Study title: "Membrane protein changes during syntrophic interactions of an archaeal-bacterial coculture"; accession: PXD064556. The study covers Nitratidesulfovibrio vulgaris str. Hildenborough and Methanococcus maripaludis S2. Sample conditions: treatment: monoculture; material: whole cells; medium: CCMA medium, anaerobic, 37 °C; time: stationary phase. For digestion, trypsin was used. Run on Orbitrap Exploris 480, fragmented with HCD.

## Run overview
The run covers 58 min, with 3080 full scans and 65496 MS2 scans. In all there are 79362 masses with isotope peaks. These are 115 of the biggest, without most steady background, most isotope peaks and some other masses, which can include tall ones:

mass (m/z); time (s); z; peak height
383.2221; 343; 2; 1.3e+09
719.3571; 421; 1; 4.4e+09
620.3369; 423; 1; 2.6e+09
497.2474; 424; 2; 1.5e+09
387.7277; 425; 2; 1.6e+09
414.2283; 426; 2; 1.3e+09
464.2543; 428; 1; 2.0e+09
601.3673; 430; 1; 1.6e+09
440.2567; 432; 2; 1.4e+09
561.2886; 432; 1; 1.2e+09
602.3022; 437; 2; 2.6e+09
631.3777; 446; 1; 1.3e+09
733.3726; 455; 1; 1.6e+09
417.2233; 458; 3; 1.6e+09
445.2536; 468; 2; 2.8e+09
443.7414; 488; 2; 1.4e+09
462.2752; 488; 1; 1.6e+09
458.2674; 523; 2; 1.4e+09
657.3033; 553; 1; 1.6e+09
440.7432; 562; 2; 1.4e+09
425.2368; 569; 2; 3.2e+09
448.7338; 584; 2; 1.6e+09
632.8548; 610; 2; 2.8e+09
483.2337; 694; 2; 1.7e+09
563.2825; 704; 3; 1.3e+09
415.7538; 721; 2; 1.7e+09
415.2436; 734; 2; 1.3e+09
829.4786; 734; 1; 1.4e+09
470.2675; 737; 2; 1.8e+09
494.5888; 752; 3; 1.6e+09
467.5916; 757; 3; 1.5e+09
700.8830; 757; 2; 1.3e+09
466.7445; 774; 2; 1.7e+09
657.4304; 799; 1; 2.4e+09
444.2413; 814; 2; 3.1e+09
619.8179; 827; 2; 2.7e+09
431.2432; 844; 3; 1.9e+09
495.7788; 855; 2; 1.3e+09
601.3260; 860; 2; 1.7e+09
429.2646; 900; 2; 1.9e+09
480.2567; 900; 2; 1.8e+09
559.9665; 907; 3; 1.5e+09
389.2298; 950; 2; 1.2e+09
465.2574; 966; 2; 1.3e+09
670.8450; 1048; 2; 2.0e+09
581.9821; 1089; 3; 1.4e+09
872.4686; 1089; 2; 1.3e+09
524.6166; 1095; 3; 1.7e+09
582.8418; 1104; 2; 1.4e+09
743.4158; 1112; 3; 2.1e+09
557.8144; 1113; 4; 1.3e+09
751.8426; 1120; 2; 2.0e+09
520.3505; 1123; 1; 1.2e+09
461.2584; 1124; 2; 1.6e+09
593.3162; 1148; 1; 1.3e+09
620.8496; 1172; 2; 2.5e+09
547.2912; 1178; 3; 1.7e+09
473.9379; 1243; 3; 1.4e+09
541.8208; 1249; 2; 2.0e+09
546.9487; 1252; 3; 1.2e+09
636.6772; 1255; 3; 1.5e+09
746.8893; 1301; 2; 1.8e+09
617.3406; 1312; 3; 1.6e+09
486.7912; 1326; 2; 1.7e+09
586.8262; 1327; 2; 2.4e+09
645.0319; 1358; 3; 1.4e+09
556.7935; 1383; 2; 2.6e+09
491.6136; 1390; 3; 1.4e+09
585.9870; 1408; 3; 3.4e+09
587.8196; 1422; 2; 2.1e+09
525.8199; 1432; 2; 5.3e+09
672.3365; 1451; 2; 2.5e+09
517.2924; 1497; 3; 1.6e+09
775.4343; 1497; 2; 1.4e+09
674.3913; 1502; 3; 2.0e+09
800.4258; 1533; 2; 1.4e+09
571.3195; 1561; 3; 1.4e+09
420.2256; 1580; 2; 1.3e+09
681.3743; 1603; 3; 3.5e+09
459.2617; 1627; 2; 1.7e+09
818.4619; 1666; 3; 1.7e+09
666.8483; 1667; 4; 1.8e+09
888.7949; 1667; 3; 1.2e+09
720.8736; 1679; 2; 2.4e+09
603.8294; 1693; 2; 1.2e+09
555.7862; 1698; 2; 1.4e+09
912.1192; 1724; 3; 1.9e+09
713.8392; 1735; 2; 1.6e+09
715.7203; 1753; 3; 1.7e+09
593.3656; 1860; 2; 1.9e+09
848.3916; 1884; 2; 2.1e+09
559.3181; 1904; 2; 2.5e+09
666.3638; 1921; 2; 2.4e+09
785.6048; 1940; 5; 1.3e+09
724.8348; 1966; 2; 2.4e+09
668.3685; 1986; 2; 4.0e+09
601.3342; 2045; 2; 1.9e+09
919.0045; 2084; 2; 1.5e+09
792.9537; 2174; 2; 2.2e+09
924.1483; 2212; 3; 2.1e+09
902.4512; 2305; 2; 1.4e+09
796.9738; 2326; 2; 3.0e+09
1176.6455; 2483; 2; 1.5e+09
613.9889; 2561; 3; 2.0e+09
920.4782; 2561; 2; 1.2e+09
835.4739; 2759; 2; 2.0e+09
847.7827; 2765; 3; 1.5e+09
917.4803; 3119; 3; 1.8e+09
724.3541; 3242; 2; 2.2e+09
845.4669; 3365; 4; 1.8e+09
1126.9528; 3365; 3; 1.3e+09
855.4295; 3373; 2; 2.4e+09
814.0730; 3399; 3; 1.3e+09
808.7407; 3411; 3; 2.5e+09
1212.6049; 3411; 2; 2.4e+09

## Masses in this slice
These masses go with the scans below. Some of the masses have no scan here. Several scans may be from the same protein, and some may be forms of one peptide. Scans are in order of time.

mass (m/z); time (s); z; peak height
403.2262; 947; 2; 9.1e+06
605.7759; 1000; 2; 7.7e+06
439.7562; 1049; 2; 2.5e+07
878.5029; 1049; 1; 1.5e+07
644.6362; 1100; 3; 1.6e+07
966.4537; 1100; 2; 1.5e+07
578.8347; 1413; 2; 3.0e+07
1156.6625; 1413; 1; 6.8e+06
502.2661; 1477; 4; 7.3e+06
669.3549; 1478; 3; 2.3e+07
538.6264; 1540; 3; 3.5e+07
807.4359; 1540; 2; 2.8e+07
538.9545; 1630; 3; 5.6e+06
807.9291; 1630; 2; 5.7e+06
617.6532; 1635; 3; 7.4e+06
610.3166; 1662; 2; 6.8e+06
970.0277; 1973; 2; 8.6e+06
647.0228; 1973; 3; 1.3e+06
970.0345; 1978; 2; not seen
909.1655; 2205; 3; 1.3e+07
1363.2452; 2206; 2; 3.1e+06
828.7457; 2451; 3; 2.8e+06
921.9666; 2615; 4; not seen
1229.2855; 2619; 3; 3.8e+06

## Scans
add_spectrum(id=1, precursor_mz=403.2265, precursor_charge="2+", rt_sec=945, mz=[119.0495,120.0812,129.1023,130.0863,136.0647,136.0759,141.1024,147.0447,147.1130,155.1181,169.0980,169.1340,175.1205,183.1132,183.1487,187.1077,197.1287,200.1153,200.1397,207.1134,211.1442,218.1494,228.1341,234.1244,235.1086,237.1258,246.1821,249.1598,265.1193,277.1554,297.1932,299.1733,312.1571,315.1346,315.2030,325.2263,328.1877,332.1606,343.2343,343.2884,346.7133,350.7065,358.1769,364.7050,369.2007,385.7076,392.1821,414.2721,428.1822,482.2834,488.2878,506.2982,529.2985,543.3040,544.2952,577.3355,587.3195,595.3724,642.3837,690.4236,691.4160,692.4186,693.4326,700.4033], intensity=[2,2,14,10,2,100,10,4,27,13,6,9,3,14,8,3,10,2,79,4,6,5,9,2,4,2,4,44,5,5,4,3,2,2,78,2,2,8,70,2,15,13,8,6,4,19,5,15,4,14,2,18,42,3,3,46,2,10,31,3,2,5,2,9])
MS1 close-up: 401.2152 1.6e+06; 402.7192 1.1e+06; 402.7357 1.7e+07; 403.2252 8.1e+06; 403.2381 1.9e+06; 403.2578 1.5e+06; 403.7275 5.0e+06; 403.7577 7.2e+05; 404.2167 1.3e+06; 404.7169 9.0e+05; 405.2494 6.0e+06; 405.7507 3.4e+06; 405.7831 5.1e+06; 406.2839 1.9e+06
Peak identities:
147.1130: y1
218.1494: y2
315.2030: y3
414.2721: y4
529.2985: y5
642.3837: y6
277.1554: b2
392.1821: b3
129.1023: y1-H2O
130.0863: y1-NH3
200.1397: y2-H2O
297.1932: y3-H2O
249.1598: a2
141.1024: internal PA-CO
169.0980: internal PA
169.1340: internal VP-CO
197.1287: internal VP
312.1571: internal DVP
328.1877: internal LDV
136.0759: Y immonium
Candidate peptides: {"YLDVPAK": 0.99}
Probably co-isolated: NIAYPVK (2+, m/z 402.74): b2 228.1341, y2 246.1821, b3 299.1733, y3 343.2343, y4 506.2982, y5 577.3355, y6 690.4236

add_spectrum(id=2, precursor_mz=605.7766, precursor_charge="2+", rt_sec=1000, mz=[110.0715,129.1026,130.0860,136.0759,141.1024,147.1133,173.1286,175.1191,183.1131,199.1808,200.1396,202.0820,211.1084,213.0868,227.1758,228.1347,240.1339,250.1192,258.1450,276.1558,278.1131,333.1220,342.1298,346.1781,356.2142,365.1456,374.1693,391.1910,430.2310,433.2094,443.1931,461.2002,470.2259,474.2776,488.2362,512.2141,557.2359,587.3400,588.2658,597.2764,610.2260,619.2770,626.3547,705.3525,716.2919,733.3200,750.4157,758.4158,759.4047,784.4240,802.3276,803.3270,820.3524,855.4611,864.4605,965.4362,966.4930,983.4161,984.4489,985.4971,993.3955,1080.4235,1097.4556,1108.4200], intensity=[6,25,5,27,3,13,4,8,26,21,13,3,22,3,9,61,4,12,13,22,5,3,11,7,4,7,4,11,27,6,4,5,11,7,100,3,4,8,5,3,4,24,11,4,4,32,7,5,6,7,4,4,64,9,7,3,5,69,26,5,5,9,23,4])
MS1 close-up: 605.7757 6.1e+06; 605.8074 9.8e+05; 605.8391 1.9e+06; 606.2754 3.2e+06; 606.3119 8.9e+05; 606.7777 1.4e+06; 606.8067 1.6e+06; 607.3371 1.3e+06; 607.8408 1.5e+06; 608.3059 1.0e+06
Peak identities:
147.1133: y1
276.1558: y2
488.2362: y4
619.2770: y5
733.3200: y6
983.4161: y8
1097.4556: y9
228.1347: b2
129.1026: y1-H2O
130.0860: y1-NH3
258.1450: y2-H2O
470.2259: y4-H2O
716.2919: y6-NH3
1080.4235: y9-NH3
211.1084: b2-NH3
374.1693: b3-NH3
461.2002: b4-NH3
200.1396: a2
202.0820: internal SN
213.0868: internal PD
250.1192: internal NY-CO
278.1131: internal NY
333.1220: internal SNM
342.1298: internal PDE
365.1456: internal NYS
136.0759: Y immonium
Candidate peptides: {"LNYSNMPDEK": 0.99}

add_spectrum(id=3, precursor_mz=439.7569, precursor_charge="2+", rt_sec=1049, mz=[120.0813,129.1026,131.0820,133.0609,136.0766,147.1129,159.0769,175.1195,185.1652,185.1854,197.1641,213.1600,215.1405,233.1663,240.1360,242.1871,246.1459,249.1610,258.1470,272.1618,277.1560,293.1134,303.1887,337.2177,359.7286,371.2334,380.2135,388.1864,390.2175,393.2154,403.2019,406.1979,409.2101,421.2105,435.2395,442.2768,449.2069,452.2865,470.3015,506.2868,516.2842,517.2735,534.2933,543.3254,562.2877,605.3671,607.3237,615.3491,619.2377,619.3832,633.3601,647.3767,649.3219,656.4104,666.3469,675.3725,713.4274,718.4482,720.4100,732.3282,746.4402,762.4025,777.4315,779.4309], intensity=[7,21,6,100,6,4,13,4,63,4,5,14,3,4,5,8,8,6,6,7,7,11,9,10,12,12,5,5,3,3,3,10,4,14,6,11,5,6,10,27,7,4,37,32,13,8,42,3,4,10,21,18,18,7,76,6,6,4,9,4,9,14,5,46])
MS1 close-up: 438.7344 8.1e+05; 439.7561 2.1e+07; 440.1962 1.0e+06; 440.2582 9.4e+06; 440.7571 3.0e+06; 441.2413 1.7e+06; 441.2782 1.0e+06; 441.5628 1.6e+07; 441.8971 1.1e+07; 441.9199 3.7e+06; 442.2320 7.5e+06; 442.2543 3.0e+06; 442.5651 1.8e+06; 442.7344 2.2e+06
Peak identities:
133.0609: y1
246.1459: y2
409.2101: y3
666.3469: y5
779.4309: y6
390.2175: y6++
213.1600: b2
470.3015: b4
633.3601: b5
746.4402: b6
649.3219: y5-NH3
762.4025: y6-NH3
452.2865: b4-H2O
615.3491: b5-H2O
185.1652: a2
605.3671: a5
718.4482: a6
240.1360: internal KE-H2O
242.1871: internal LK
249.1610: internal YL-CO
258.1470: internal KE
277.1560: internal YL
293.1134: internal EY
388.1864: internal EYL-H2O
406.1979: internal EYL
421.2105: internal KEY
534.2933: internal LKEY
136.0766: Y immonium
Candidate peptides: {"VLKEYLN": 0.98}
Probably co-isolated: TGLTALM[+15.9949]R (2+, m/z 439.74): b2 159.0769, y1 175.1195, b3 272.1618, y3 435.2395, y5 607.3237, y6 720.4100, y7 777.4315

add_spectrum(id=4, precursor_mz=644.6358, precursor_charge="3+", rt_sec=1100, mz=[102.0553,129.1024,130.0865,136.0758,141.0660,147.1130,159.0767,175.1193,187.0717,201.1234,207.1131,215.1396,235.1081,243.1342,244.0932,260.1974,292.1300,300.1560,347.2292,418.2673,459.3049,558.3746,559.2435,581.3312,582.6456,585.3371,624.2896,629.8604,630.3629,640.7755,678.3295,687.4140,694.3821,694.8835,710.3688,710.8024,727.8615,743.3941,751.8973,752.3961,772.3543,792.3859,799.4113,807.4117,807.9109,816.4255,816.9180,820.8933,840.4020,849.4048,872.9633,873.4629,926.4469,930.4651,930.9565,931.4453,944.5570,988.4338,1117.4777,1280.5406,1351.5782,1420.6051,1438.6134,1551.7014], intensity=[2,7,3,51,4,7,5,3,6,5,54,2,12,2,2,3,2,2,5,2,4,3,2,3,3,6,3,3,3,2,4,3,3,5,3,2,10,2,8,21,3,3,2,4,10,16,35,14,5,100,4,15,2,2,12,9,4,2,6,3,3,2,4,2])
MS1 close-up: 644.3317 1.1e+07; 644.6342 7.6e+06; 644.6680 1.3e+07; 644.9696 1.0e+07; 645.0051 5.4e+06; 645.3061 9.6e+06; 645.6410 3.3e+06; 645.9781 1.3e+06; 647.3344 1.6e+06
Peak identities:
147.1130: y1
260.1974: y2
347.2292: y3
418.2673: y4
581.3312: y5
710.3688: y6
926.4469: y8
678.3295: y12++
727.8615: y13++
792.3859: y14++
820.8933: y15++
849.4048: y16++
235.1081: b2
292.1300: b3
1351.5782: b13
129.1024: y1-H2O
130.0865: y1-NH3
201.1234: y4-NH3++
840.4020: y16-H2O++
207.1131: a2
141.0660: internal AS-H2O
159.0767: internal AS
244.0932: internal GGE
102.0553: E immonium
136.0758: Y immonium
Candidate peptides: {"AYGGEVSRADSEEYASIK": 0.90}
Probably co-isolated: ADIEDENSLKEEVGVKR (3+, m/z 644.33): y1 175.1193, b2 187.0717, b3 300.1560, y4 459.3049, y5 558.3746, y6 687.4140, y8 944.5570

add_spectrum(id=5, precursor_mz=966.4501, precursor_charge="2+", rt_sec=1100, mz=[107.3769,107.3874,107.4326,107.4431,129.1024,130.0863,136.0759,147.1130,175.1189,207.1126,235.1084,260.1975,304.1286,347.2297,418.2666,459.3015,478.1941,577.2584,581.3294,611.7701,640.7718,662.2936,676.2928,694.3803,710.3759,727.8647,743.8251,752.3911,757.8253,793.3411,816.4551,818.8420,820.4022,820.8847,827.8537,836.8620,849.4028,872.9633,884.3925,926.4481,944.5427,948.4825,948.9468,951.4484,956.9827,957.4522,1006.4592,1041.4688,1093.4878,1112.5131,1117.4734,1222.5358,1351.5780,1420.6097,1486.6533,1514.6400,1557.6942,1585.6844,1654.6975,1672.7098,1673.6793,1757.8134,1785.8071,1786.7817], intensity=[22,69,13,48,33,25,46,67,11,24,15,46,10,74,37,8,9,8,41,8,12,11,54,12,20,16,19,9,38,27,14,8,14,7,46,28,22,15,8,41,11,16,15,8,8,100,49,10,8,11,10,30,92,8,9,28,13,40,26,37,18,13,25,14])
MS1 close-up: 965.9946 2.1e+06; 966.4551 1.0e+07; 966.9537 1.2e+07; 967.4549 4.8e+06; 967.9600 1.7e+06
Same neutral mass as scan 4, at another charge and at about the same time. The peaks in common include scan 4's y2, y3, y4, y5, y6, y8, y13++ and y16++.
Peak identities:
147.1130: y1
260.1975: y2
347.2297: y3
418.2666: y4
581.3294: y5
710.3759: y6
926.4481: y8
1041.4688: y9
1112.5131: y10
727.8647: y13++
849.4028: y16++
235.1084: b2
478.1941: b5
577.2584: b6
820.4022: b8
1006.4592: b10
1093.4878: b11
1222.5358: b12
611.7701: b12++
1351.5780: b13
676.2928: b13++
1514.6400: b14
757.8253: b14++
1585.6844: b15
793.3411: b15++
1672.7098: b16
836.8620: b16++
1785.8071: b17
129.1024: y1-H2O
130.0863: y1-NH3
1654.6975: b16-H2O
827.8537: b16-H2O++
884.3925: b17-H2O++
207.1126: a2
1486.6533: a14
1557.6942: a15
957.4522: precursor-H2O++
136.0759: Y immonium
Candidate peptides: {"AYGGEVSRADSEEYASIK": 0.90}

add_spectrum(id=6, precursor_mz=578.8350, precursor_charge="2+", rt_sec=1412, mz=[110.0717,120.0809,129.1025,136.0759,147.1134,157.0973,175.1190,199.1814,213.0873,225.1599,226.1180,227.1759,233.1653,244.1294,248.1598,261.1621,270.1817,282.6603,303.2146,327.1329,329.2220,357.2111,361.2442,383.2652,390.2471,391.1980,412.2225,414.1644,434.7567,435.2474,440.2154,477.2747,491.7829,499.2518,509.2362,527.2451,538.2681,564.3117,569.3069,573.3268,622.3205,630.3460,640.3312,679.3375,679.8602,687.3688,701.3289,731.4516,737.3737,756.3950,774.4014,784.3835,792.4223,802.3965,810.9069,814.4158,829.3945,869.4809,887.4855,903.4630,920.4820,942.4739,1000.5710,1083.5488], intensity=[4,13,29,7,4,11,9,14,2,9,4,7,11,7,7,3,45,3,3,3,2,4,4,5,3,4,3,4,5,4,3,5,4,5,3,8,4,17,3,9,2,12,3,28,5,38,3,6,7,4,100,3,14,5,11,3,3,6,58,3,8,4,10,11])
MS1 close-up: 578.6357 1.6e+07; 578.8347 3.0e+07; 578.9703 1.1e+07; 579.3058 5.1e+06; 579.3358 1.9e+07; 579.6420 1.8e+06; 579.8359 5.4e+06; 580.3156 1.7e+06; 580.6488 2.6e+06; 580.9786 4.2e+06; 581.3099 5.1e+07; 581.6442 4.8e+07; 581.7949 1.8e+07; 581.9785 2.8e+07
Peak identities:
147.1134: y1
248.1598: y2
361.2442: y3
573.3268: y5
630.3460: y6
687.3688: y7
774.4014: y8
887.4855: y9
1000.5710: y10
157.0973: b2
270.1817: b3
383.2652: b4
756.3950: y8-H2O
869.4809: y9-H2O
491.7829: y10-H2O++
129.1025: a2
199.1814: internal IL-CO
213.0873: internal PD
227.1759: internal IL
327.1329: internal GGPD
Candidate peptides: {"GVILSGGPDITK": 0.99}
Probably co-isolated: IFDKFYQIDSSSKR (3+, m/z 578.64): y1 175.1190, b2 261.1621, y2 303.2146, y3 390.2471, y5 564.3117, y6 679.3375, y7 792.4223, b6 814.4158, y8 920.4820, b7 942.4739, y9 1083.5488

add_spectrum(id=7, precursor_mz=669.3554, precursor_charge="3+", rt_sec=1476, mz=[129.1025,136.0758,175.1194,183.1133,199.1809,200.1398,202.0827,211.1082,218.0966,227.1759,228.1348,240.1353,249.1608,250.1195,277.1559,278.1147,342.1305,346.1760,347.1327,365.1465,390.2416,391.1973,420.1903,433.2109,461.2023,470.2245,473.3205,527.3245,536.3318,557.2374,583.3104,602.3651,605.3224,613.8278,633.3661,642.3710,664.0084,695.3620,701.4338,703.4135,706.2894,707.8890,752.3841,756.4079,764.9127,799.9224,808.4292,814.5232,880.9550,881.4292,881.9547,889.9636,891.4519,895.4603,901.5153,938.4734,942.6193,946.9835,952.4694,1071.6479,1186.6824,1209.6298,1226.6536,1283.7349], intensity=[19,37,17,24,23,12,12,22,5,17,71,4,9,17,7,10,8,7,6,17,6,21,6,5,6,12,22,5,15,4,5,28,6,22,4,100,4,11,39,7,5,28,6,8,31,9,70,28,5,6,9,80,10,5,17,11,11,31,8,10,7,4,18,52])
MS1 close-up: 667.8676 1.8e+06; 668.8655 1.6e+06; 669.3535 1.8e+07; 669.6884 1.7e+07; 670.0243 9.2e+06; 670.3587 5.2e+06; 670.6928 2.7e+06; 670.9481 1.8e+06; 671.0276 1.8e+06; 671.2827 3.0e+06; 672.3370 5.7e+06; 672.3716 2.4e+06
Compared with scan 2, this peptide measures about 795.51 Da heavier. The peaks in common include scan 2's b2. Moved by the same mass: scan 2's y1 to 942.6193 (y8 here), y2 to 1071.6479 (y9 here), y4 to 1283.7349 (y11 here).
Peak identities:
175.1194: y1
473.3205: y4
602.3651: y5
701.4338: y6
814.5232: y7
942.6193: y8
1071.6479: y9
536.3318: y9++
1186.6824: y10
1283.7349: y11
642.3710: y11++
707.8890: y12++
764.9127: y13++
808.4292: y14++
889.9636: y15++
946.9835: y16++
228.1348: b2
391.1973: b3
527.3245: y9-H2O++
633.3661: y11-H2O++
799.9224: y14-NH3++
880.9550: y15-H2O++
938.4734: y16-NH3++
211.1082: b2-NH3
461.2023: b4-NH3
706.2894: b6-NH3
200.1398: a2
202.0827: internal SN
250.1195: internal NY-CO
278.1147: internal NY
342.1305: internal PDE
365.1465: internal NYS
470.2245: internal PDEK
583.3104: internal PDEKI
136.0758: Y immonium
Candidate peptides: {"LNYSNMPDEKIVEGIKR": 0.99}
Probably co-isolated: ILYLNYPNNPTGAQATKK (3+, m/z 669.37): b2 227.1759, b3 390.2416, y7 703.4135, y9 901.5153, y12 1226.6536

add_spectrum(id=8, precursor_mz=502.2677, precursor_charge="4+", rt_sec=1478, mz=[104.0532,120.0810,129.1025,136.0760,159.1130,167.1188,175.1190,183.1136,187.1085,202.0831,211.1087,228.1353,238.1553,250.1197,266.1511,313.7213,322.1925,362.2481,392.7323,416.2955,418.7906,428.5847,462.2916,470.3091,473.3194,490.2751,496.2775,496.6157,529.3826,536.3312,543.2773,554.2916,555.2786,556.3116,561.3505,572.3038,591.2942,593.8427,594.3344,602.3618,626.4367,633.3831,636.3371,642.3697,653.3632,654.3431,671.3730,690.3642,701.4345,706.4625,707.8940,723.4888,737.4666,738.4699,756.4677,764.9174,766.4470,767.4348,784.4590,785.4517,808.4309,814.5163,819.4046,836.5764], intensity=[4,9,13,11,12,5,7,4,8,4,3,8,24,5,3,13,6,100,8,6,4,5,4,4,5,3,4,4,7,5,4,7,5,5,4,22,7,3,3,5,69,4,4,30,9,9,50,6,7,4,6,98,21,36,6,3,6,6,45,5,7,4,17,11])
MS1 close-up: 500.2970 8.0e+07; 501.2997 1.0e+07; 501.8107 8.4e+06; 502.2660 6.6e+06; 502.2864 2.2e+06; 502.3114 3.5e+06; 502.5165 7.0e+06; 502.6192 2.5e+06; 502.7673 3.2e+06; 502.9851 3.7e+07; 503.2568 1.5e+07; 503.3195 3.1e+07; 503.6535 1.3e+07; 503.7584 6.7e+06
The same neutral mass as scan 7, in a different charge state and at about the same time. Shared peaks include that scan's y5, y6, y7, y9++, y11++, y12++, y13++ and y14++.
Peak identities:
175.1190: y1
416.2955: y3
473.3194: y4
602.3618: y5
701.4345: y6
814.5163: y7
536.3312: y9++
593.8427: y10++
642.3697: y11++
428.5847: y11+++
707.8940: y12++
764.9174: y13++
808.4309: y14++
228.1353: b2
211.1087: b2-NH3
104.0532: M immonium
136.0760: Y immonium
Candidate peptides: {"LNYSNMPDEKIVEGIKR": 0.90}
Probably co-isolated: KLENSVLPPLLKR (3+, m/z 502.98): y4 529.3826, b5 572.3038, y5 626.4367, b6 671.3730, y6 723.4888, b7 784.4590, y7 836.5764

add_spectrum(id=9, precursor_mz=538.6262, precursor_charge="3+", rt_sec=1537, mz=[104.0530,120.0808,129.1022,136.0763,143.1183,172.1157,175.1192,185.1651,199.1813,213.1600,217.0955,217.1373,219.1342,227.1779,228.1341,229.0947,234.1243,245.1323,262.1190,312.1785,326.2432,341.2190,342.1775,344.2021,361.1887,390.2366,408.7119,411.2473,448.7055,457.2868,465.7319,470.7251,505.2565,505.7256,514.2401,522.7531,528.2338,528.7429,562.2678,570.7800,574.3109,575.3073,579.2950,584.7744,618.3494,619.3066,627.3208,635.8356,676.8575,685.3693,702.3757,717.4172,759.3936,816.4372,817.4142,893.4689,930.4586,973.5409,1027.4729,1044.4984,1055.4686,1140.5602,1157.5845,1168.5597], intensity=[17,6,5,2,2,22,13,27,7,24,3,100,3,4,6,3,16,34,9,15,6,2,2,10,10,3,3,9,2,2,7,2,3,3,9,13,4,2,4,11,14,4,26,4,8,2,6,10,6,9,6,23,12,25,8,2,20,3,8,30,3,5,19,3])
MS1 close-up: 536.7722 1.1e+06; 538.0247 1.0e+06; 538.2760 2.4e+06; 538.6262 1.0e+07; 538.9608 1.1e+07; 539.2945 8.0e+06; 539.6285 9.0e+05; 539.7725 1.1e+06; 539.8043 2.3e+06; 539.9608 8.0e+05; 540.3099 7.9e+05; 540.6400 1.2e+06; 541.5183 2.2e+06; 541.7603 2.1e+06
Peak identities:
175.1192: y1
312.1785: y2
411.2473: y3
574.3109: y4
702.3757: y5
759.3936: y6
408.7119: y7++
930.4586: y8
465.7319: y8++
1044.4984: y9
522.7531: y9++
1157.5845: y10
579.2950: y10++
635.8356: y11++
685.3693: y12++
245.1323: b2
344.2021: b3
457.2868: b4
1027.4729: y9-NH3
514.2401: y9-NH3++
1140.5602: y10-NH3
570.7800: y10-NH3++
627.3208: y11-NH3++
676.8575: y12-NH3++
217.1373: a2
185.1651: internal IV-CO
199.1813: internal IL-CO
213.1600: internal IV
227.1779: internal IL
228.1341: internal LN
229.0947: internal NN
326.2432: internal IVI
341.2190: internal ILN
342.1775: internal LNN
104.0530: M immonium
136.0763: Y immonium
Candidate peptides: {"MIVILNNGGQYVHR": 0.99}
Probably co-isolated: NFVVIDGSVK (2+, m/z 539.30): b2 262.1190, b3 361.1887, y4 390.2366, y6 618.3494, y7 717.4172

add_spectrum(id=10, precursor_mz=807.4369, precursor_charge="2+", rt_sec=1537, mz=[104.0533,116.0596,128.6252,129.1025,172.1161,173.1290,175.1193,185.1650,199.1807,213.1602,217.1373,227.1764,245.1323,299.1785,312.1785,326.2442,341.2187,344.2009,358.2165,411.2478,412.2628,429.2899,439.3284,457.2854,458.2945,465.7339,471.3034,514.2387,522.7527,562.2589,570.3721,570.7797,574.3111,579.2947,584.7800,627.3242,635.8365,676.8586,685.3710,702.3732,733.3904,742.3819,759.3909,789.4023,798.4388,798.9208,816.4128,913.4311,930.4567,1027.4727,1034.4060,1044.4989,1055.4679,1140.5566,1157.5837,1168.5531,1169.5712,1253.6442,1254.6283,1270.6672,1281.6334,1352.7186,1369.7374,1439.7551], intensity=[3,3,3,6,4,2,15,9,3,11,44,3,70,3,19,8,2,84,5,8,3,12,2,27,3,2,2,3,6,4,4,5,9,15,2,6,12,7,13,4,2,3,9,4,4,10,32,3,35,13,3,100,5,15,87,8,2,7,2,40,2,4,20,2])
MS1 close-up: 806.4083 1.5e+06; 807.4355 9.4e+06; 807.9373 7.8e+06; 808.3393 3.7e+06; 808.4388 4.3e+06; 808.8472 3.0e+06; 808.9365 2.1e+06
The same neutral mass as scan 9, at another charge and at about the same time. Recurring here: that scan's y8, y8++, y9, y9++, y10, y10++, y11++ and y12++.
Peak identities:
175.1193: y1
312.1785: y2
411.2478: y3
574.3111: y4
702.3732: y5
759.3909: y6
816.4128: y7
930.4567: y8
465.7339: y8++
1044.4989: y9
522.7527: y9++
1157.5837: y10
579.2947: y10++
1270.6672: y11
635.8365: y11++
1369.7374: y12
685.3710: y12++
245.1323: b2
344.2009: b3
457.2854: b4
570.3721: b5
1439.7551: b13
913.4311: y8-NH3
1027.4727: y9-NH3
514.2387: y9-NH3++
1140.5566: y10-NH3
570.7797: y10-NH3++
1253.6442: y11-NH3
627.3242: y11-NH3++
1352.7186: y12-NH3
676.8586: y12-NH3++
217.1373: a2
429.2899: a4
798.9208: precursor-NH3++
185.1650: internal IV-CO
199.1807: internal IL-CO
213.1602: internal IV
227.1764: internal IL
326.2442: internal IVI
341.2187: internal ILN
439.3284: internal IVIL
104.0533: M immonium
Candidate peptides: {"MIVILNNGGQYVHR": 0.99}

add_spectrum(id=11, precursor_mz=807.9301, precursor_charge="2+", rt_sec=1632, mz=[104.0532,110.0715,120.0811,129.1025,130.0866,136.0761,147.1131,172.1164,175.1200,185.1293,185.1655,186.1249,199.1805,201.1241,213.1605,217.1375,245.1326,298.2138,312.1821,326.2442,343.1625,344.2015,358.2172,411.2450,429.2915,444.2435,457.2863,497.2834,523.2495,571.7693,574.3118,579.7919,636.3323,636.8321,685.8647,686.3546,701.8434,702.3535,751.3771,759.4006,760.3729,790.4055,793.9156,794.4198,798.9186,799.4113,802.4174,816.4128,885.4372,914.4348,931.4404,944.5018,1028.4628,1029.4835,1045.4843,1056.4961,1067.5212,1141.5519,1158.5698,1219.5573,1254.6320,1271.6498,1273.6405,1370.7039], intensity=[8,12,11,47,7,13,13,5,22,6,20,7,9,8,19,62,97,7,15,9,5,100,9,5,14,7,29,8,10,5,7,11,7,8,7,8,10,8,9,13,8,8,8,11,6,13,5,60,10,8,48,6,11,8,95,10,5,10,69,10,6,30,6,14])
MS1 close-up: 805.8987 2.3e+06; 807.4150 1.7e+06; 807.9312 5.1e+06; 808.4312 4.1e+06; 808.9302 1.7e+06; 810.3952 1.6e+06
Compared with scan 10, this peptide measures about 0.99 Da heavier. Recurring here: that scan's b3, b4, y1, y2, y3, y4, y6 and y7. Moved by the same mass, divided by the ion's charge: scan 10's y8 to 931.4404, y9 to 1045.4843, y9++ to 523.2495, y10 to 1158.5698, y10++ to 579.7919.
Peak identities:
175.1200: y1
312.1821: y2
411.2450: y3
574.3118: y4
759.4006: y6
816.4128: y7
931.4404: y8
1045.4843: y9
523.2495: y9++
1158.5698: y10
579.7919: y10++
1271.6498: y11
636.3323: y11++
685.8647: y12++
245.1326: b2
344.2015: b3
457.2863: b4
1028.4628: y9-NH3
1141.5519: y10-NH3
1254.6320: y11-NH3
217.1375: a2
429.2915: a4
798.9186: precursor-H2O++
799.4113: precursor-NH3++
185.1655: internal IV-CO
213.1605: internal IV
326.2442: internal IVI
343.1625: internal LNN[+0.9840]
104.0532: M immonium
110.0715: H immonium
136.0761: Y immonium
636.8321: y11++ 13C
Candidate peptides: {"MIVILNN[+0.9840]GGQYVHR": 0.99}

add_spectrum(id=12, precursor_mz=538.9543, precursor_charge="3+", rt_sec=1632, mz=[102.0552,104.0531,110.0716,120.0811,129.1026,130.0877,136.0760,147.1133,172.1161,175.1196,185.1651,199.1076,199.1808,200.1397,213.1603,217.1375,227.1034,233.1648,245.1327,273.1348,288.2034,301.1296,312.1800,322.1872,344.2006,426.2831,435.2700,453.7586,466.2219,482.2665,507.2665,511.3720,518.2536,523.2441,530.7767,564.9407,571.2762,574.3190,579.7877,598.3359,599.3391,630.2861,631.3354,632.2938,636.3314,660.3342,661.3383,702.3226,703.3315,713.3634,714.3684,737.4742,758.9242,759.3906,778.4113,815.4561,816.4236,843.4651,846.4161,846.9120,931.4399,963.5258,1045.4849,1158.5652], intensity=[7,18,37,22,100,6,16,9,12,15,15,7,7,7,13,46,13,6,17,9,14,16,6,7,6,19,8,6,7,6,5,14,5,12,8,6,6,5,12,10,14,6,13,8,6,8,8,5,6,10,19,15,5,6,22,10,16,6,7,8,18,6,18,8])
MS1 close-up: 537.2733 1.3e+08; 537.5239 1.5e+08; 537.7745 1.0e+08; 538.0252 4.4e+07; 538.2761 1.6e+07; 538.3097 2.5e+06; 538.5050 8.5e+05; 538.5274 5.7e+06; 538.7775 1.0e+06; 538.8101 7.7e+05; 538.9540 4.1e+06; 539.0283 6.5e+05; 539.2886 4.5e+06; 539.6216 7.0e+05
The same neutral mass as scan 11, in a different charge state and at about the same time. The peaks in common include that scan's y6, y7, y8, y9, y9++, y10, y10++ and y11++.
Peak identities:
175.1196: y1
312.1800: y2
574.3190: y4
759.3906: y6
816.4236: y7
931.4399: y8
466.2219: y8++
1045.4849: y9
523.2441: y9++
1158.5652: y10
579.7877: y10++
636.3314: y11++
245.1327: b2
344.2006: b3
571.2762: y10-NH3++
217.1375: a2
104.0531: M immonium
110.0716: H immonium
136.0760: Y immonium
Candidate peptides: {"MIVILNN[+0.9840]GGQYVHR": 0.98}

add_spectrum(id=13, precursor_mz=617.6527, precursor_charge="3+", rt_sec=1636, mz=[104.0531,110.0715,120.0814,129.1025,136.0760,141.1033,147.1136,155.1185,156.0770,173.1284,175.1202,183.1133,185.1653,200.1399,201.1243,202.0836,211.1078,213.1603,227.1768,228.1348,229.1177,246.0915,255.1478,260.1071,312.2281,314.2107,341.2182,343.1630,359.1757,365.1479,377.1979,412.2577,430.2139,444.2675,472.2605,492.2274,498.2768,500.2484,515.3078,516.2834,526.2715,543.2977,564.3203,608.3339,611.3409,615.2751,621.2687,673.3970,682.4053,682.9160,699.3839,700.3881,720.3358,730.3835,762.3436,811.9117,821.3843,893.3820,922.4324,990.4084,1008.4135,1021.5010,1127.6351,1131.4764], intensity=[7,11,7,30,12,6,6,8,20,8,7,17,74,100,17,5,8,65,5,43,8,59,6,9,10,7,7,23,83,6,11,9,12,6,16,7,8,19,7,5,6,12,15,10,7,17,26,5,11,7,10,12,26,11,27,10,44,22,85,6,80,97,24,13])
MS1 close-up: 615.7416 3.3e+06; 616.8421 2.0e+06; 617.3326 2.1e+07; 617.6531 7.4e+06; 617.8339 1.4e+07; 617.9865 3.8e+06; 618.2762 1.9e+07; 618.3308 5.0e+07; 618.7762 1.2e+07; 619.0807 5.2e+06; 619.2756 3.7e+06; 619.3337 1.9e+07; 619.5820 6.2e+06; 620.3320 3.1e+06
Peak identities:
147.1136: y1
1127.6351: y10
564.3203: y10++
730.3835: y13++
811.9117: y14++
228.1348: b2
129.1025: y1-H2O
211.1078: b2-NH3
200.1399: a2
104.0531: M immonium
136.0760: Y immonium
Candidate peptides: {"LNYSNMPDEKIVEGIK at M+1": 0.60}

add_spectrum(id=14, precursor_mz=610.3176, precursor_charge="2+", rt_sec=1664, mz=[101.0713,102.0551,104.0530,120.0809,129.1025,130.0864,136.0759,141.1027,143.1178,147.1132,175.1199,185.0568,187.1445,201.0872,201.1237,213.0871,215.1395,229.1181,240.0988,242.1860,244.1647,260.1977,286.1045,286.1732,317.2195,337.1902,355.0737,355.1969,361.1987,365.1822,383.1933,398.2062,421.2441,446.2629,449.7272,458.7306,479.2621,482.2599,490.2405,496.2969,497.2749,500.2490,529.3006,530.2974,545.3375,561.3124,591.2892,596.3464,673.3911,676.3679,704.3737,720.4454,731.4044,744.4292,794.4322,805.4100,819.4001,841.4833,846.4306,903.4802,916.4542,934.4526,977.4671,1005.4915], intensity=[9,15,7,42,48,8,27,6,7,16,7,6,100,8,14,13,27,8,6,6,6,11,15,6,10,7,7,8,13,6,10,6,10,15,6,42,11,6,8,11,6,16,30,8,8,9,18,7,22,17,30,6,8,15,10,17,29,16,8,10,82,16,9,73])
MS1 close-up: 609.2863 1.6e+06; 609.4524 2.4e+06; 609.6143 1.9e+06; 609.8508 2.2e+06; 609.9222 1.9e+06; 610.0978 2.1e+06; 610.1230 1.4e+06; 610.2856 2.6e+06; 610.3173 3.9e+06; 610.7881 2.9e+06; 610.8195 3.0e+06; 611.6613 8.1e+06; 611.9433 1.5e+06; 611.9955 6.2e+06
Peak identities:
147.1132: y1
260.1977: y2
317.2195: y3
529.3006: y5
676.3679: y6
805.4100: y7
934.4526: y8
1005.4915: y9
215.1395: b2
286.1732: b3
129.1025: y1-H2O
130.0864: y1-NH3
242.1860: y2-H2O
187.1445: a2
201.0872: internal AE
213.0871: internal PD
383.1933: internal PDGL
102.0551: E immonium
120.0809: F immonium
Candidate peptides: {"TIAEEFPDGLK": 0.99}
Probably co-isolated: DSTPDLTEWR (2+, m/z 610.28): y1 175.1199, y2 361.1987, y3 490.2405, y4 591.2892, y5 704.3737, y6 819.4001, y7 916.4542

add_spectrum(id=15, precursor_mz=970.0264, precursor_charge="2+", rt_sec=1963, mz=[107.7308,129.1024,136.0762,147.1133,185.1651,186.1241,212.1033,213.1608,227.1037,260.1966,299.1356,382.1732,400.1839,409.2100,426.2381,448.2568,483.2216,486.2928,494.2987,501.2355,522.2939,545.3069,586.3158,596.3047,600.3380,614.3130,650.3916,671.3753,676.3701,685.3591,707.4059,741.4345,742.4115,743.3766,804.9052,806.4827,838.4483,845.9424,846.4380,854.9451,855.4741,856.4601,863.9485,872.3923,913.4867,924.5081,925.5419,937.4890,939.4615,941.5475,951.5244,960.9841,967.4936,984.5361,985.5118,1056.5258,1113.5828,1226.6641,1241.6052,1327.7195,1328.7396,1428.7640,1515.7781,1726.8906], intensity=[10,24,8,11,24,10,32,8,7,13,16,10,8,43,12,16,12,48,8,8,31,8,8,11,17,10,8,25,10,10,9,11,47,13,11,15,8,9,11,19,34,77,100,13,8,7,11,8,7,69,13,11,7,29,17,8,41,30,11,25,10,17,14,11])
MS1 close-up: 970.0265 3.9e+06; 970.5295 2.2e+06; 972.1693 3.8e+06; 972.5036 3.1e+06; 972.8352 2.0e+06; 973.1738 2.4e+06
Peak identities:
147.1133: y1
260.1966: y2
486.2928: y4
600.3380: y5
671.3753: y6
742.4115: y7
984.5361: y9
1113.5828: y10
1226.6641: y11
1327.7195: y12
1428.7640: y13
1726.8906: y16
863.9485: y16++
913.4867: y17++
213.1608: b2
129.1024: y1-H2O
854.9451: y16-H2O++
185.1651: a2
212.1033: internal PN
227.1037: internal PE
299.1356: internal PNS
400.1839: internal PNST
501.2355: internal PNSTT
614.3130: internal PNSTTL
Candidate peptides: {"IVPNSTTLEEIAANPEIK": 0.99}

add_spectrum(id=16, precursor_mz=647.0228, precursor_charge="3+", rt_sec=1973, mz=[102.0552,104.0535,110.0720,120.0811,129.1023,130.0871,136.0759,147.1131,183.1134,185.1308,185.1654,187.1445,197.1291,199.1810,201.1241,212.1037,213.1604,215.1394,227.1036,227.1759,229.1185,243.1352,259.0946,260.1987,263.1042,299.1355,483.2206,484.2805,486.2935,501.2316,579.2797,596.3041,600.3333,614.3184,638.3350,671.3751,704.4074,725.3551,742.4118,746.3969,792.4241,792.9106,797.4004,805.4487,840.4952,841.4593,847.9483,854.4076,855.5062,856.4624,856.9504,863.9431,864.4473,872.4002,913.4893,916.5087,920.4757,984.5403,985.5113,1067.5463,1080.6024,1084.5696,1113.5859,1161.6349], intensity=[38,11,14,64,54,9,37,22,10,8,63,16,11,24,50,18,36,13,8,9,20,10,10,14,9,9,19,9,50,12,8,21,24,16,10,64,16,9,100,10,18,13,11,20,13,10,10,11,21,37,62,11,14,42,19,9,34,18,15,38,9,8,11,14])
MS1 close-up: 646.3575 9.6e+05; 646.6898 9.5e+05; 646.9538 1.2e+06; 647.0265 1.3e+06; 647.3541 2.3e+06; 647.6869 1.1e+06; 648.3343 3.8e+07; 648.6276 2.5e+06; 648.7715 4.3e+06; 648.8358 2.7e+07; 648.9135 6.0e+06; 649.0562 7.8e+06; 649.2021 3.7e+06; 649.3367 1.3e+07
The same neutral mass as scan 15, at another charge and at about the same time. Shared peaks include that scan's y4, y5, y6, y7, y9, y10, y16++ and y17++.
Peak identities:
147.1131: y1
260.1987: y2
486.2935: y4
600.3333: y5
671.3751: y6
742.4118: y7
855.5062: y8
984.5403: y9
1113.5859: y10
863.9431: y16++
913.4893: y17++
213.1604: b2
1084.5696: b10
129.1023: y1-H2O
130.0871: y1-NH3
1067.5463: b10-NH3
185.1654: a2
299.1355: internal PNS
501.2316: internal PNSTT
614.3184: internal PNSTTL
102.0552: E immonium
864.4473: y16++ 13C
Candidate peptides: {"IVPNSTTLEEIAANPEIK": 0.99}

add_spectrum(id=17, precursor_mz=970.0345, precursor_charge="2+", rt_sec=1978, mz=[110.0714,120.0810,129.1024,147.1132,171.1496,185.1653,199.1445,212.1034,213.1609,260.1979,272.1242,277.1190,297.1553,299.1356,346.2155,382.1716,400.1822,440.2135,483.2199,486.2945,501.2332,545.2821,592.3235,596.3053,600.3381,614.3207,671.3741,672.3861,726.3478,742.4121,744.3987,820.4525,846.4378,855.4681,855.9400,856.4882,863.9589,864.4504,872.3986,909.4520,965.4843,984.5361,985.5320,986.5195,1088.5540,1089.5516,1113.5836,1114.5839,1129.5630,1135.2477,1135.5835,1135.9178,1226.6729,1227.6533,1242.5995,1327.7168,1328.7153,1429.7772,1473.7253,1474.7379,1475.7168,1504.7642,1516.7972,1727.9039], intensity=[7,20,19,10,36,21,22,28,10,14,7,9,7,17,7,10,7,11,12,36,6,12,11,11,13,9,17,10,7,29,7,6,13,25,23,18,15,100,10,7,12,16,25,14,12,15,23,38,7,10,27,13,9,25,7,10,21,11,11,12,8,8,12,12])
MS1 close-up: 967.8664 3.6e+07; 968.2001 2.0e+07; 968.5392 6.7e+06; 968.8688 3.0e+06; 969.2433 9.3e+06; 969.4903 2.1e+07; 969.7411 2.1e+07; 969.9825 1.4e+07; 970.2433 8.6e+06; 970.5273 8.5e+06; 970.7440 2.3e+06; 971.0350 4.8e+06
Same neutral mass as scan 16, in a different charge state and at about the same time. Recurring here: that scan's y1, y2, y4, y5, y6, y7, y9 and y10.
Peak identities:
147.1132: y1
260.1979: y2
486.2945: y4
600.3381: y5
671.3741: y6
742.4121: y7
984.5361: y9
1113.5836: y10
1226.6729: y11
1327.7168: y12
213.1609: b2
129.1024: y1-H2O
185.1653: a2
299.1356: internal PNS
400.1822: internal PNST
501.2332: internal PNSTT
614.3207: internal PNSTTL
Candidate peptides: {"IVPNSTTLEEIAANPEIK": 0.90}

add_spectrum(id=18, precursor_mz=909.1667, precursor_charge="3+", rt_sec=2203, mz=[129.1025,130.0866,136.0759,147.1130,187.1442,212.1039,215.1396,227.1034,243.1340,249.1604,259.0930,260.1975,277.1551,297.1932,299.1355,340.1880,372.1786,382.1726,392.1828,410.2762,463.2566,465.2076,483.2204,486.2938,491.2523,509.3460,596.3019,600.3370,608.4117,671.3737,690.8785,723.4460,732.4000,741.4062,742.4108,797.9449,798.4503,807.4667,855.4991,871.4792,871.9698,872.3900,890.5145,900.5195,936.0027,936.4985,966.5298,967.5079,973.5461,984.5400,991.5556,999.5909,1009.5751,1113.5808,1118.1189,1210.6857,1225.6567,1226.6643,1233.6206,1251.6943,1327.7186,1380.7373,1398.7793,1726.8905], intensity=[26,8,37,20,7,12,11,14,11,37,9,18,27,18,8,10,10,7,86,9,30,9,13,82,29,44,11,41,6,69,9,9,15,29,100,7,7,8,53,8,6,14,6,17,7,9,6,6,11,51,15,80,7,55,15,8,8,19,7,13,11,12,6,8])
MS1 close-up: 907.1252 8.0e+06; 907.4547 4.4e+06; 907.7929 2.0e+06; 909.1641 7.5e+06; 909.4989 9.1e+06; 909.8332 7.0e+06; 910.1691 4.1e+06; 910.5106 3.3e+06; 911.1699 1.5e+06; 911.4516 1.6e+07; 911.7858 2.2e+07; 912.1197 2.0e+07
Relative to scan 17, this peptide measures about 786.42 Da heavier. Recurring here: scan 17's y4, y5, y6, y7, y9, y10, y11 and y12. Shifted by that mass: that scan's b2 to 999.5909 (b9 here).
Peak identities:
147.1130: y1
260.1975: y2
486.2938: y4
600.3370: y5
671.3737: y6
742.4108: y7
855.4991: y8
984.5400: y9
1113.5808: y10
1226.6643: y11
1327.7186: y12
1726.8905: y16
1118.1189: y21++
277.1551: b2
392.1828: b3
491.2523: b4
900.5195: b8
999.5909: b9
1210.6857: b11
1398.7793: b13
871.4792: b16++
936.0027: b17++
129.1025: y1-H2O
130.0866: y1-NH3
966.5298: y9-H2O
967.5079: y9-NH3
690.8785: b13-H2O++
741.4062: b14-H2O++
797.9449: b15-H2O++
249.1604: a2
463.2566: a4
187.1442: internal TL-CO
212.1039: internal PN
215.1396: internal TL
227.1034: internal PE
243.1340: internal LE
259.0930: internal EE
297.1932: internal PAK
299.1355: internal PNS
340.1880: internal PEI
372.1786: internal LEE
410.2762: internal PAKI
509.3460: internal PAKIV
136.0759: Y immonium
798.4503: b15-H2O++ 13C
936.4985: b17++ 13C
Candidate peptides: {"YLDVPAKIVPNSTTLEEIAANPEIK": 0.99}

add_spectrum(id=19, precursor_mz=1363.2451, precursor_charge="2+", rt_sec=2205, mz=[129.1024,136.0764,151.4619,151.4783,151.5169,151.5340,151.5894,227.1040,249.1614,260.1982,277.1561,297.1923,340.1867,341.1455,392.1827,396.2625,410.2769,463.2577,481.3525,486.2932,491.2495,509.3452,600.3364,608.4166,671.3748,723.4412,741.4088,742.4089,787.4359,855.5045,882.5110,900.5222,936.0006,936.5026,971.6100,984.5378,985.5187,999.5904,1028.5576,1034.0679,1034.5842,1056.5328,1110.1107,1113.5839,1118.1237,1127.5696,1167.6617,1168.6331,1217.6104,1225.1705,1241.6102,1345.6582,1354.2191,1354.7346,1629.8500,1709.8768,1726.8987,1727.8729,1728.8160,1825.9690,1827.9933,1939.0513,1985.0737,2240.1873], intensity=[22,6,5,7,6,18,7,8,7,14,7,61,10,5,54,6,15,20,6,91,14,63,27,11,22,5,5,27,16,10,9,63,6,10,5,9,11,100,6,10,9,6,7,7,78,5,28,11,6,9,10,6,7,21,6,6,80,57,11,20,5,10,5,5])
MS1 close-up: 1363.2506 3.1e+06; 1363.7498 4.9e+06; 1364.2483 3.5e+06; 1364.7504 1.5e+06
The same neutral mass as scan 18, in a different charge state and at about the same time. The peaks in common include scan 18's y5, y6, y7, y8, y9, y10, y16 and y21++.
Peak identities:
260.1982: y2
486.2932: y4
600.3364: y5
671.3748: y6
742.4089: y7
855.5045: y8
984.5378: y9
1113.5839: y10
1629.8500: y15
1726.8987: y16
1825.9690: y17
1939.0513: y18
1034.0679: y19++
1118.1237: y21++
1167.6617: y22++
1225.1705: y23++
277.1561: b2
392.1827: b3
491.2495: b4
787.4359: b7
900.5222: b8
999.5904: b9
936.0006: b17++
2240.1873: b21
129.1024: y1-H2O
1709.8768: y16-NH3
882.5110: b8-H2O
741.4088: b14-H2O++
249.1614: a2
463.2577: a4
1354.2191: precursor-H2O++
1354.7346: precursor-NH3++
227.1040: internal PE
297.1923: internal PAK
340.1867: internal PEI
341.1455: internal NPE
396.2625: internal VPAK
410.2769: internal PAKI
509.3452: internal PAKIV
136.0764: Y immonium
936.5026: b17++ 13C
Candidate peptides: {"YLDVPAKIVPNSTTLEEIAANPEIK": 0.99}

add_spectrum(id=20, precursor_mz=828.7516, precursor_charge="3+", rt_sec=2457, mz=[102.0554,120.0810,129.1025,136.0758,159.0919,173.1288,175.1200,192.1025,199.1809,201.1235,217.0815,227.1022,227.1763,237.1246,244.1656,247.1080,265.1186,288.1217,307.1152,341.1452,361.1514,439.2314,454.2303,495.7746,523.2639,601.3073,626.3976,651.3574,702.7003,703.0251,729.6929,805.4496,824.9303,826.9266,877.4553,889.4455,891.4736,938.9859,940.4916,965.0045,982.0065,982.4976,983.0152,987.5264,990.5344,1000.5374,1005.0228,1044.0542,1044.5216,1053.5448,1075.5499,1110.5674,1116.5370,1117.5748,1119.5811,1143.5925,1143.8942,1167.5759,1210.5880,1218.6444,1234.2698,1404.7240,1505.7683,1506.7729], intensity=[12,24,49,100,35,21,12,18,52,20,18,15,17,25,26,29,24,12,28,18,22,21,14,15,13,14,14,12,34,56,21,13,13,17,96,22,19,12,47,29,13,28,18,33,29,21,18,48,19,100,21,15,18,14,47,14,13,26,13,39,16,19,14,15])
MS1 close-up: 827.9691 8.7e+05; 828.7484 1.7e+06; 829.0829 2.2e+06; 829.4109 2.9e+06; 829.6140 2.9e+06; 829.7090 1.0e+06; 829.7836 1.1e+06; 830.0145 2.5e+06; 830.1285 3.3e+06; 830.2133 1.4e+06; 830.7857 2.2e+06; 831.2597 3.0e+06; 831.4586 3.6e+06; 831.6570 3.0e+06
Peak identities:
175.1200: y1
523.2639: y4
651.3574: y5
877.4553: y7
439.2314: y7++
990.5344: y8
495.7746: y8++
1119.5811: y9
1218.6444: y10
1404.7240: y11
1505.7683: y12
826.9266: y13++
940.4916: y16++
1005.0228: y17++
1053.5448: y18++
702.7003: y18+++
1110.5674: y19++
265.1186: b2
601.3073: y10-NH3++
1044.5216: y18-H2O++
247.1080: b2-H2O
361.1514: b3-H2O
237.1246: a2
227.1022: internal PE
341.1452: internal NPE
454.2303: internal PEGGL
102.0554: E immonium
120.0810: F immonium
136.0758: Y immonium
159.0919: W immonium
1506.7729: y12 13C
Candidate peptides: {"YTNPEGGLFTWVELPEKYNAR": 0.99}

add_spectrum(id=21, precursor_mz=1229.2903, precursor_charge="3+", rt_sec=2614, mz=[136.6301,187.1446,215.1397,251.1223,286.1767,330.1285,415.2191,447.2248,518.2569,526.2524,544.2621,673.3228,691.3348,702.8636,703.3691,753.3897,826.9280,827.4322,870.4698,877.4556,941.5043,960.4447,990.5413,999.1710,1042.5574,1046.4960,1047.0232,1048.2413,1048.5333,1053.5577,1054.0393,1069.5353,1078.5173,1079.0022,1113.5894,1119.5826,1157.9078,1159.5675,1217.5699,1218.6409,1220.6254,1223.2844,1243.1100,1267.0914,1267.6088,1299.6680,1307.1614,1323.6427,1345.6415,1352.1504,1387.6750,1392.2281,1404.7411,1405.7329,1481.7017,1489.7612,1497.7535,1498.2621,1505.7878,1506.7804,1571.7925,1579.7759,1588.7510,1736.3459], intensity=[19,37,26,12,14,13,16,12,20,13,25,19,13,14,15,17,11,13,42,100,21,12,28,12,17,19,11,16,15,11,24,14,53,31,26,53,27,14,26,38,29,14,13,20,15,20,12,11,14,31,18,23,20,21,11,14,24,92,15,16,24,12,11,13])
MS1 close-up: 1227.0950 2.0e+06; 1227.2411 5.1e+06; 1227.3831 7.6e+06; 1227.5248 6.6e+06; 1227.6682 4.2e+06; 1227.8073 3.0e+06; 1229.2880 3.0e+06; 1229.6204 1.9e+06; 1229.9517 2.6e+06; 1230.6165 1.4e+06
Peak identities: -
Candidate peptides: unidentified

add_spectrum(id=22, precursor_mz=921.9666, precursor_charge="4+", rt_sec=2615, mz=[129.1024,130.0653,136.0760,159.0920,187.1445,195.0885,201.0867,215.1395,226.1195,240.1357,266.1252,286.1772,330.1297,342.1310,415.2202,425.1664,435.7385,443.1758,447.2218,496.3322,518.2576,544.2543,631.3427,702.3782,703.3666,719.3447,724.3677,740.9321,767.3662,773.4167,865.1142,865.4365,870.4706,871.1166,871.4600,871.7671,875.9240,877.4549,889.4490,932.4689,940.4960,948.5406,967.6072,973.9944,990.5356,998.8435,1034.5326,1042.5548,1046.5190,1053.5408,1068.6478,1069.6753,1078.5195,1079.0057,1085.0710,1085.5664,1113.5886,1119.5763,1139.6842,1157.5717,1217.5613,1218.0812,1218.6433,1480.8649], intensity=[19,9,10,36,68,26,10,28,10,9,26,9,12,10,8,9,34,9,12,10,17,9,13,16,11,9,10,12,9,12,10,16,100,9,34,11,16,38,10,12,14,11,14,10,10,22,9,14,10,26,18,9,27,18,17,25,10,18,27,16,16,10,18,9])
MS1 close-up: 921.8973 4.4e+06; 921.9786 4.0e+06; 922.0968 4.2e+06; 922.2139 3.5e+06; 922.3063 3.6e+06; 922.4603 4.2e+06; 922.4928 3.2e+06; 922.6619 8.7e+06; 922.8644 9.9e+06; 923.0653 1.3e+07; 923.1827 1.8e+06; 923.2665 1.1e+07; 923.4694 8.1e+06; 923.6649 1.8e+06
Against scan 20, this peptide measures about 1200.60 Da heavier. Recurring here: that scan's y7, y8, y9, y10, y16++ and y18++.
Peak identities:
877.4549: y7
990.5356: y8
1119.5763: y9
1218.6433: y10
940.4960: y16++
1053.5408: y18++
871.4600: y22+++
998.8435: y26+++
1157.5717: y30+++
215.1395: b2
286.1772: b3
415.2202: b4
544.2543: b5
724.3677: b13-H2O++
187.1445: a2
330.1297: internal AEE
136.0760: Y immonium
159.0920: W immonium
Candidate peptides: {"TIAEEFPDGLKYTNPEGGLFTWVELPEKYNAR": 0.90}

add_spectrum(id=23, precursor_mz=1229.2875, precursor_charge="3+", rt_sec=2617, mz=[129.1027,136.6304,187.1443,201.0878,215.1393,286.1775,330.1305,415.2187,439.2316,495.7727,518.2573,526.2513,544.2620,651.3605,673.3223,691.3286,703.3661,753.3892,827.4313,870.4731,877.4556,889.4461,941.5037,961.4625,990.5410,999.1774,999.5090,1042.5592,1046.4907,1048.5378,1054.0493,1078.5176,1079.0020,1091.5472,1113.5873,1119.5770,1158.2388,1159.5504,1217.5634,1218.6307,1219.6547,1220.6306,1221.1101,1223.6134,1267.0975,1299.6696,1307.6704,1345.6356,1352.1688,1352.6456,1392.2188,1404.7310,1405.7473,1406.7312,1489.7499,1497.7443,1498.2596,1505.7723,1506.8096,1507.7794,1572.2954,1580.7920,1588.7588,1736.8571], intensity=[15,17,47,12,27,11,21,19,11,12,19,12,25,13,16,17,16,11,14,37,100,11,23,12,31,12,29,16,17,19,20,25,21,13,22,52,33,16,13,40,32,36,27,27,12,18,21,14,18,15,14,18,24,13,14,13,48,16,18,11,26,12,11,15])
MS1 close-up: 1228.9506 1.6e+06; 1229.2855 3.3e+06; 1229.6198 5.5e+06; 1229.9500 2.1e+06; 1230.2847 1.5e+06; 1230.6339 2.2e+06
Peak identities:
651.3605: y5
877.4556: y7
439.2316: y7++
990.5410: y8
495.7727: y8++
1119.5770: y9
1218.6307: y10
1404.7310: y11
1505.7723: y12
753.3892: y12++
1497.7443: y26++
215.1393: b2
286.1775: b3
415.2187: b4
544.2620: b5
691.3286: b6
526.2513: b5-H2O
673.3223: b6-H2O
187.1443: a2
330.1305: internal AEE
Candidate peptides: {"TIAEEFPDGLKYTNPEGGLFTWVELPEKYNAR at M+1": 0.65, "TIAEEFPDGLKYTN[+0.9840]PEGGLFTWVELPEKYNAR": 0.10}

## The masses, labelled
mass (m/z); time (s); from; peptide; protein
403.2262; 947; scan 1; YLDVPAK; guaAA
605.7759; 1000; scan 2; LNYSNMPDEK; Aminotransferase (Subgroup I) (Q6M122)
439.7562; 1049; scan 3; VLKEYLN; Aminotransferase (Subgroup I) (Q6M122)
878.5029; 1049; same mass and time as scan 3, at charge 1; VLKEYLN; Aminotransferase (Subgroup I) (Q6M122)
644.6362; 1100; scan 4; AYGGEVSRADSEEYASIK; guaAA
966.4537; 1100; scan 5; AYGGEVSRADSEEYASIK; guaAA
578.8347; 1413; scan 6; GVILSGGPDITK; guaAA
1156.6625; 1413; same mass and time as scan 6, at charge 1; GVILSGGPDITK; guaAA
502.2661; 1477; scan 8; LNYSNMPDEKIVEGIKR; Aminotransferase (Subgroup I) (Q6M122)
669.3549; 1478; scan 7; LNYSNMPDEKIVEGIKR; Aminotransferase (Subgroup I) (Q6M122)
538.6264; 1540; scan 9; MIVILNNGGQYVHR; guaAA
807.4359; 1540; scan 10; MIVILNNGGQYVHR; guaAA
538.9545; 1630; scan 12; MIVILNN[+0.9840]GGQYVHR; guaAA
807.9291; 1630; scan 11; MIVILNN[+0.9840]GGQYVHR; guaAA
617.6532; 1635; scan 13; LNYSNMPDEKIVEGIK at M+1 (uncertain); Aminotransferase (Subgroup I) (Q6M122), if the peptide is right
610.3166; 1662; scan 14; TIAEEFPDGLK; Aminotransferase (Subgroup I) (Q6M122)
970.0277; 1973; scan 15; IVPNSTTLEEIAANPEIK; guaAA
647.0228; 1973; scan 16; IVPNSTTLEEIAANPEIK; guaAA
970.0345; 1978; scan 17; IVPNSTTLEEIAANPEIK; guaAA
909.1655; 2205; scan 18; YLDVPAKIVPNSTTLEEIAANPEIK; guaAA
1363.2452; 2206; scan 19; YLDVPAKIVPNSTTLEEIAANPEIK; guaAA
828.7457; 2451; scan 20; YTNPEGGLFTWVELPEKYNAR; Aminotransferase (Subgroup I) (Q6M122)
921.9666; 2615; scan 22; TIAEEFPDGLKYTNPEGGLFTWVELPEKYNAR; Aminotransferase (Subgroup I) (Q6M122)
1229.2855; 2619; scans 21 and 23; TIAEEFPDGLKYTNPEGGLFTWVELPEKYNAR at M+1 (uncertain); Aminotransferase (Subgroup I) (Q6M122), if the peptide is right

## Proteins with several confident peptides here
- Scans 1, 4, 5, 6, 9, 10, 11, 12, 15, 16, 17, 18 and 19: 6 peptides of GMP synthase [glutamine-hydrolyzing] subunit A (guaAA, Q6LXA7). These scans cover residues 1-14, 21-57 and 85-102 of its 189 residues.
- Scans 2, 3, 7, 8, 14, 20 and 22: 6 peptides of Aminotransferase (Subgroup I) (MMP0096, Q6M122). These scans cover residues 307-338, 369-385 and 389-395 of its 395 residues. Scans 13 and 23 may belong here too.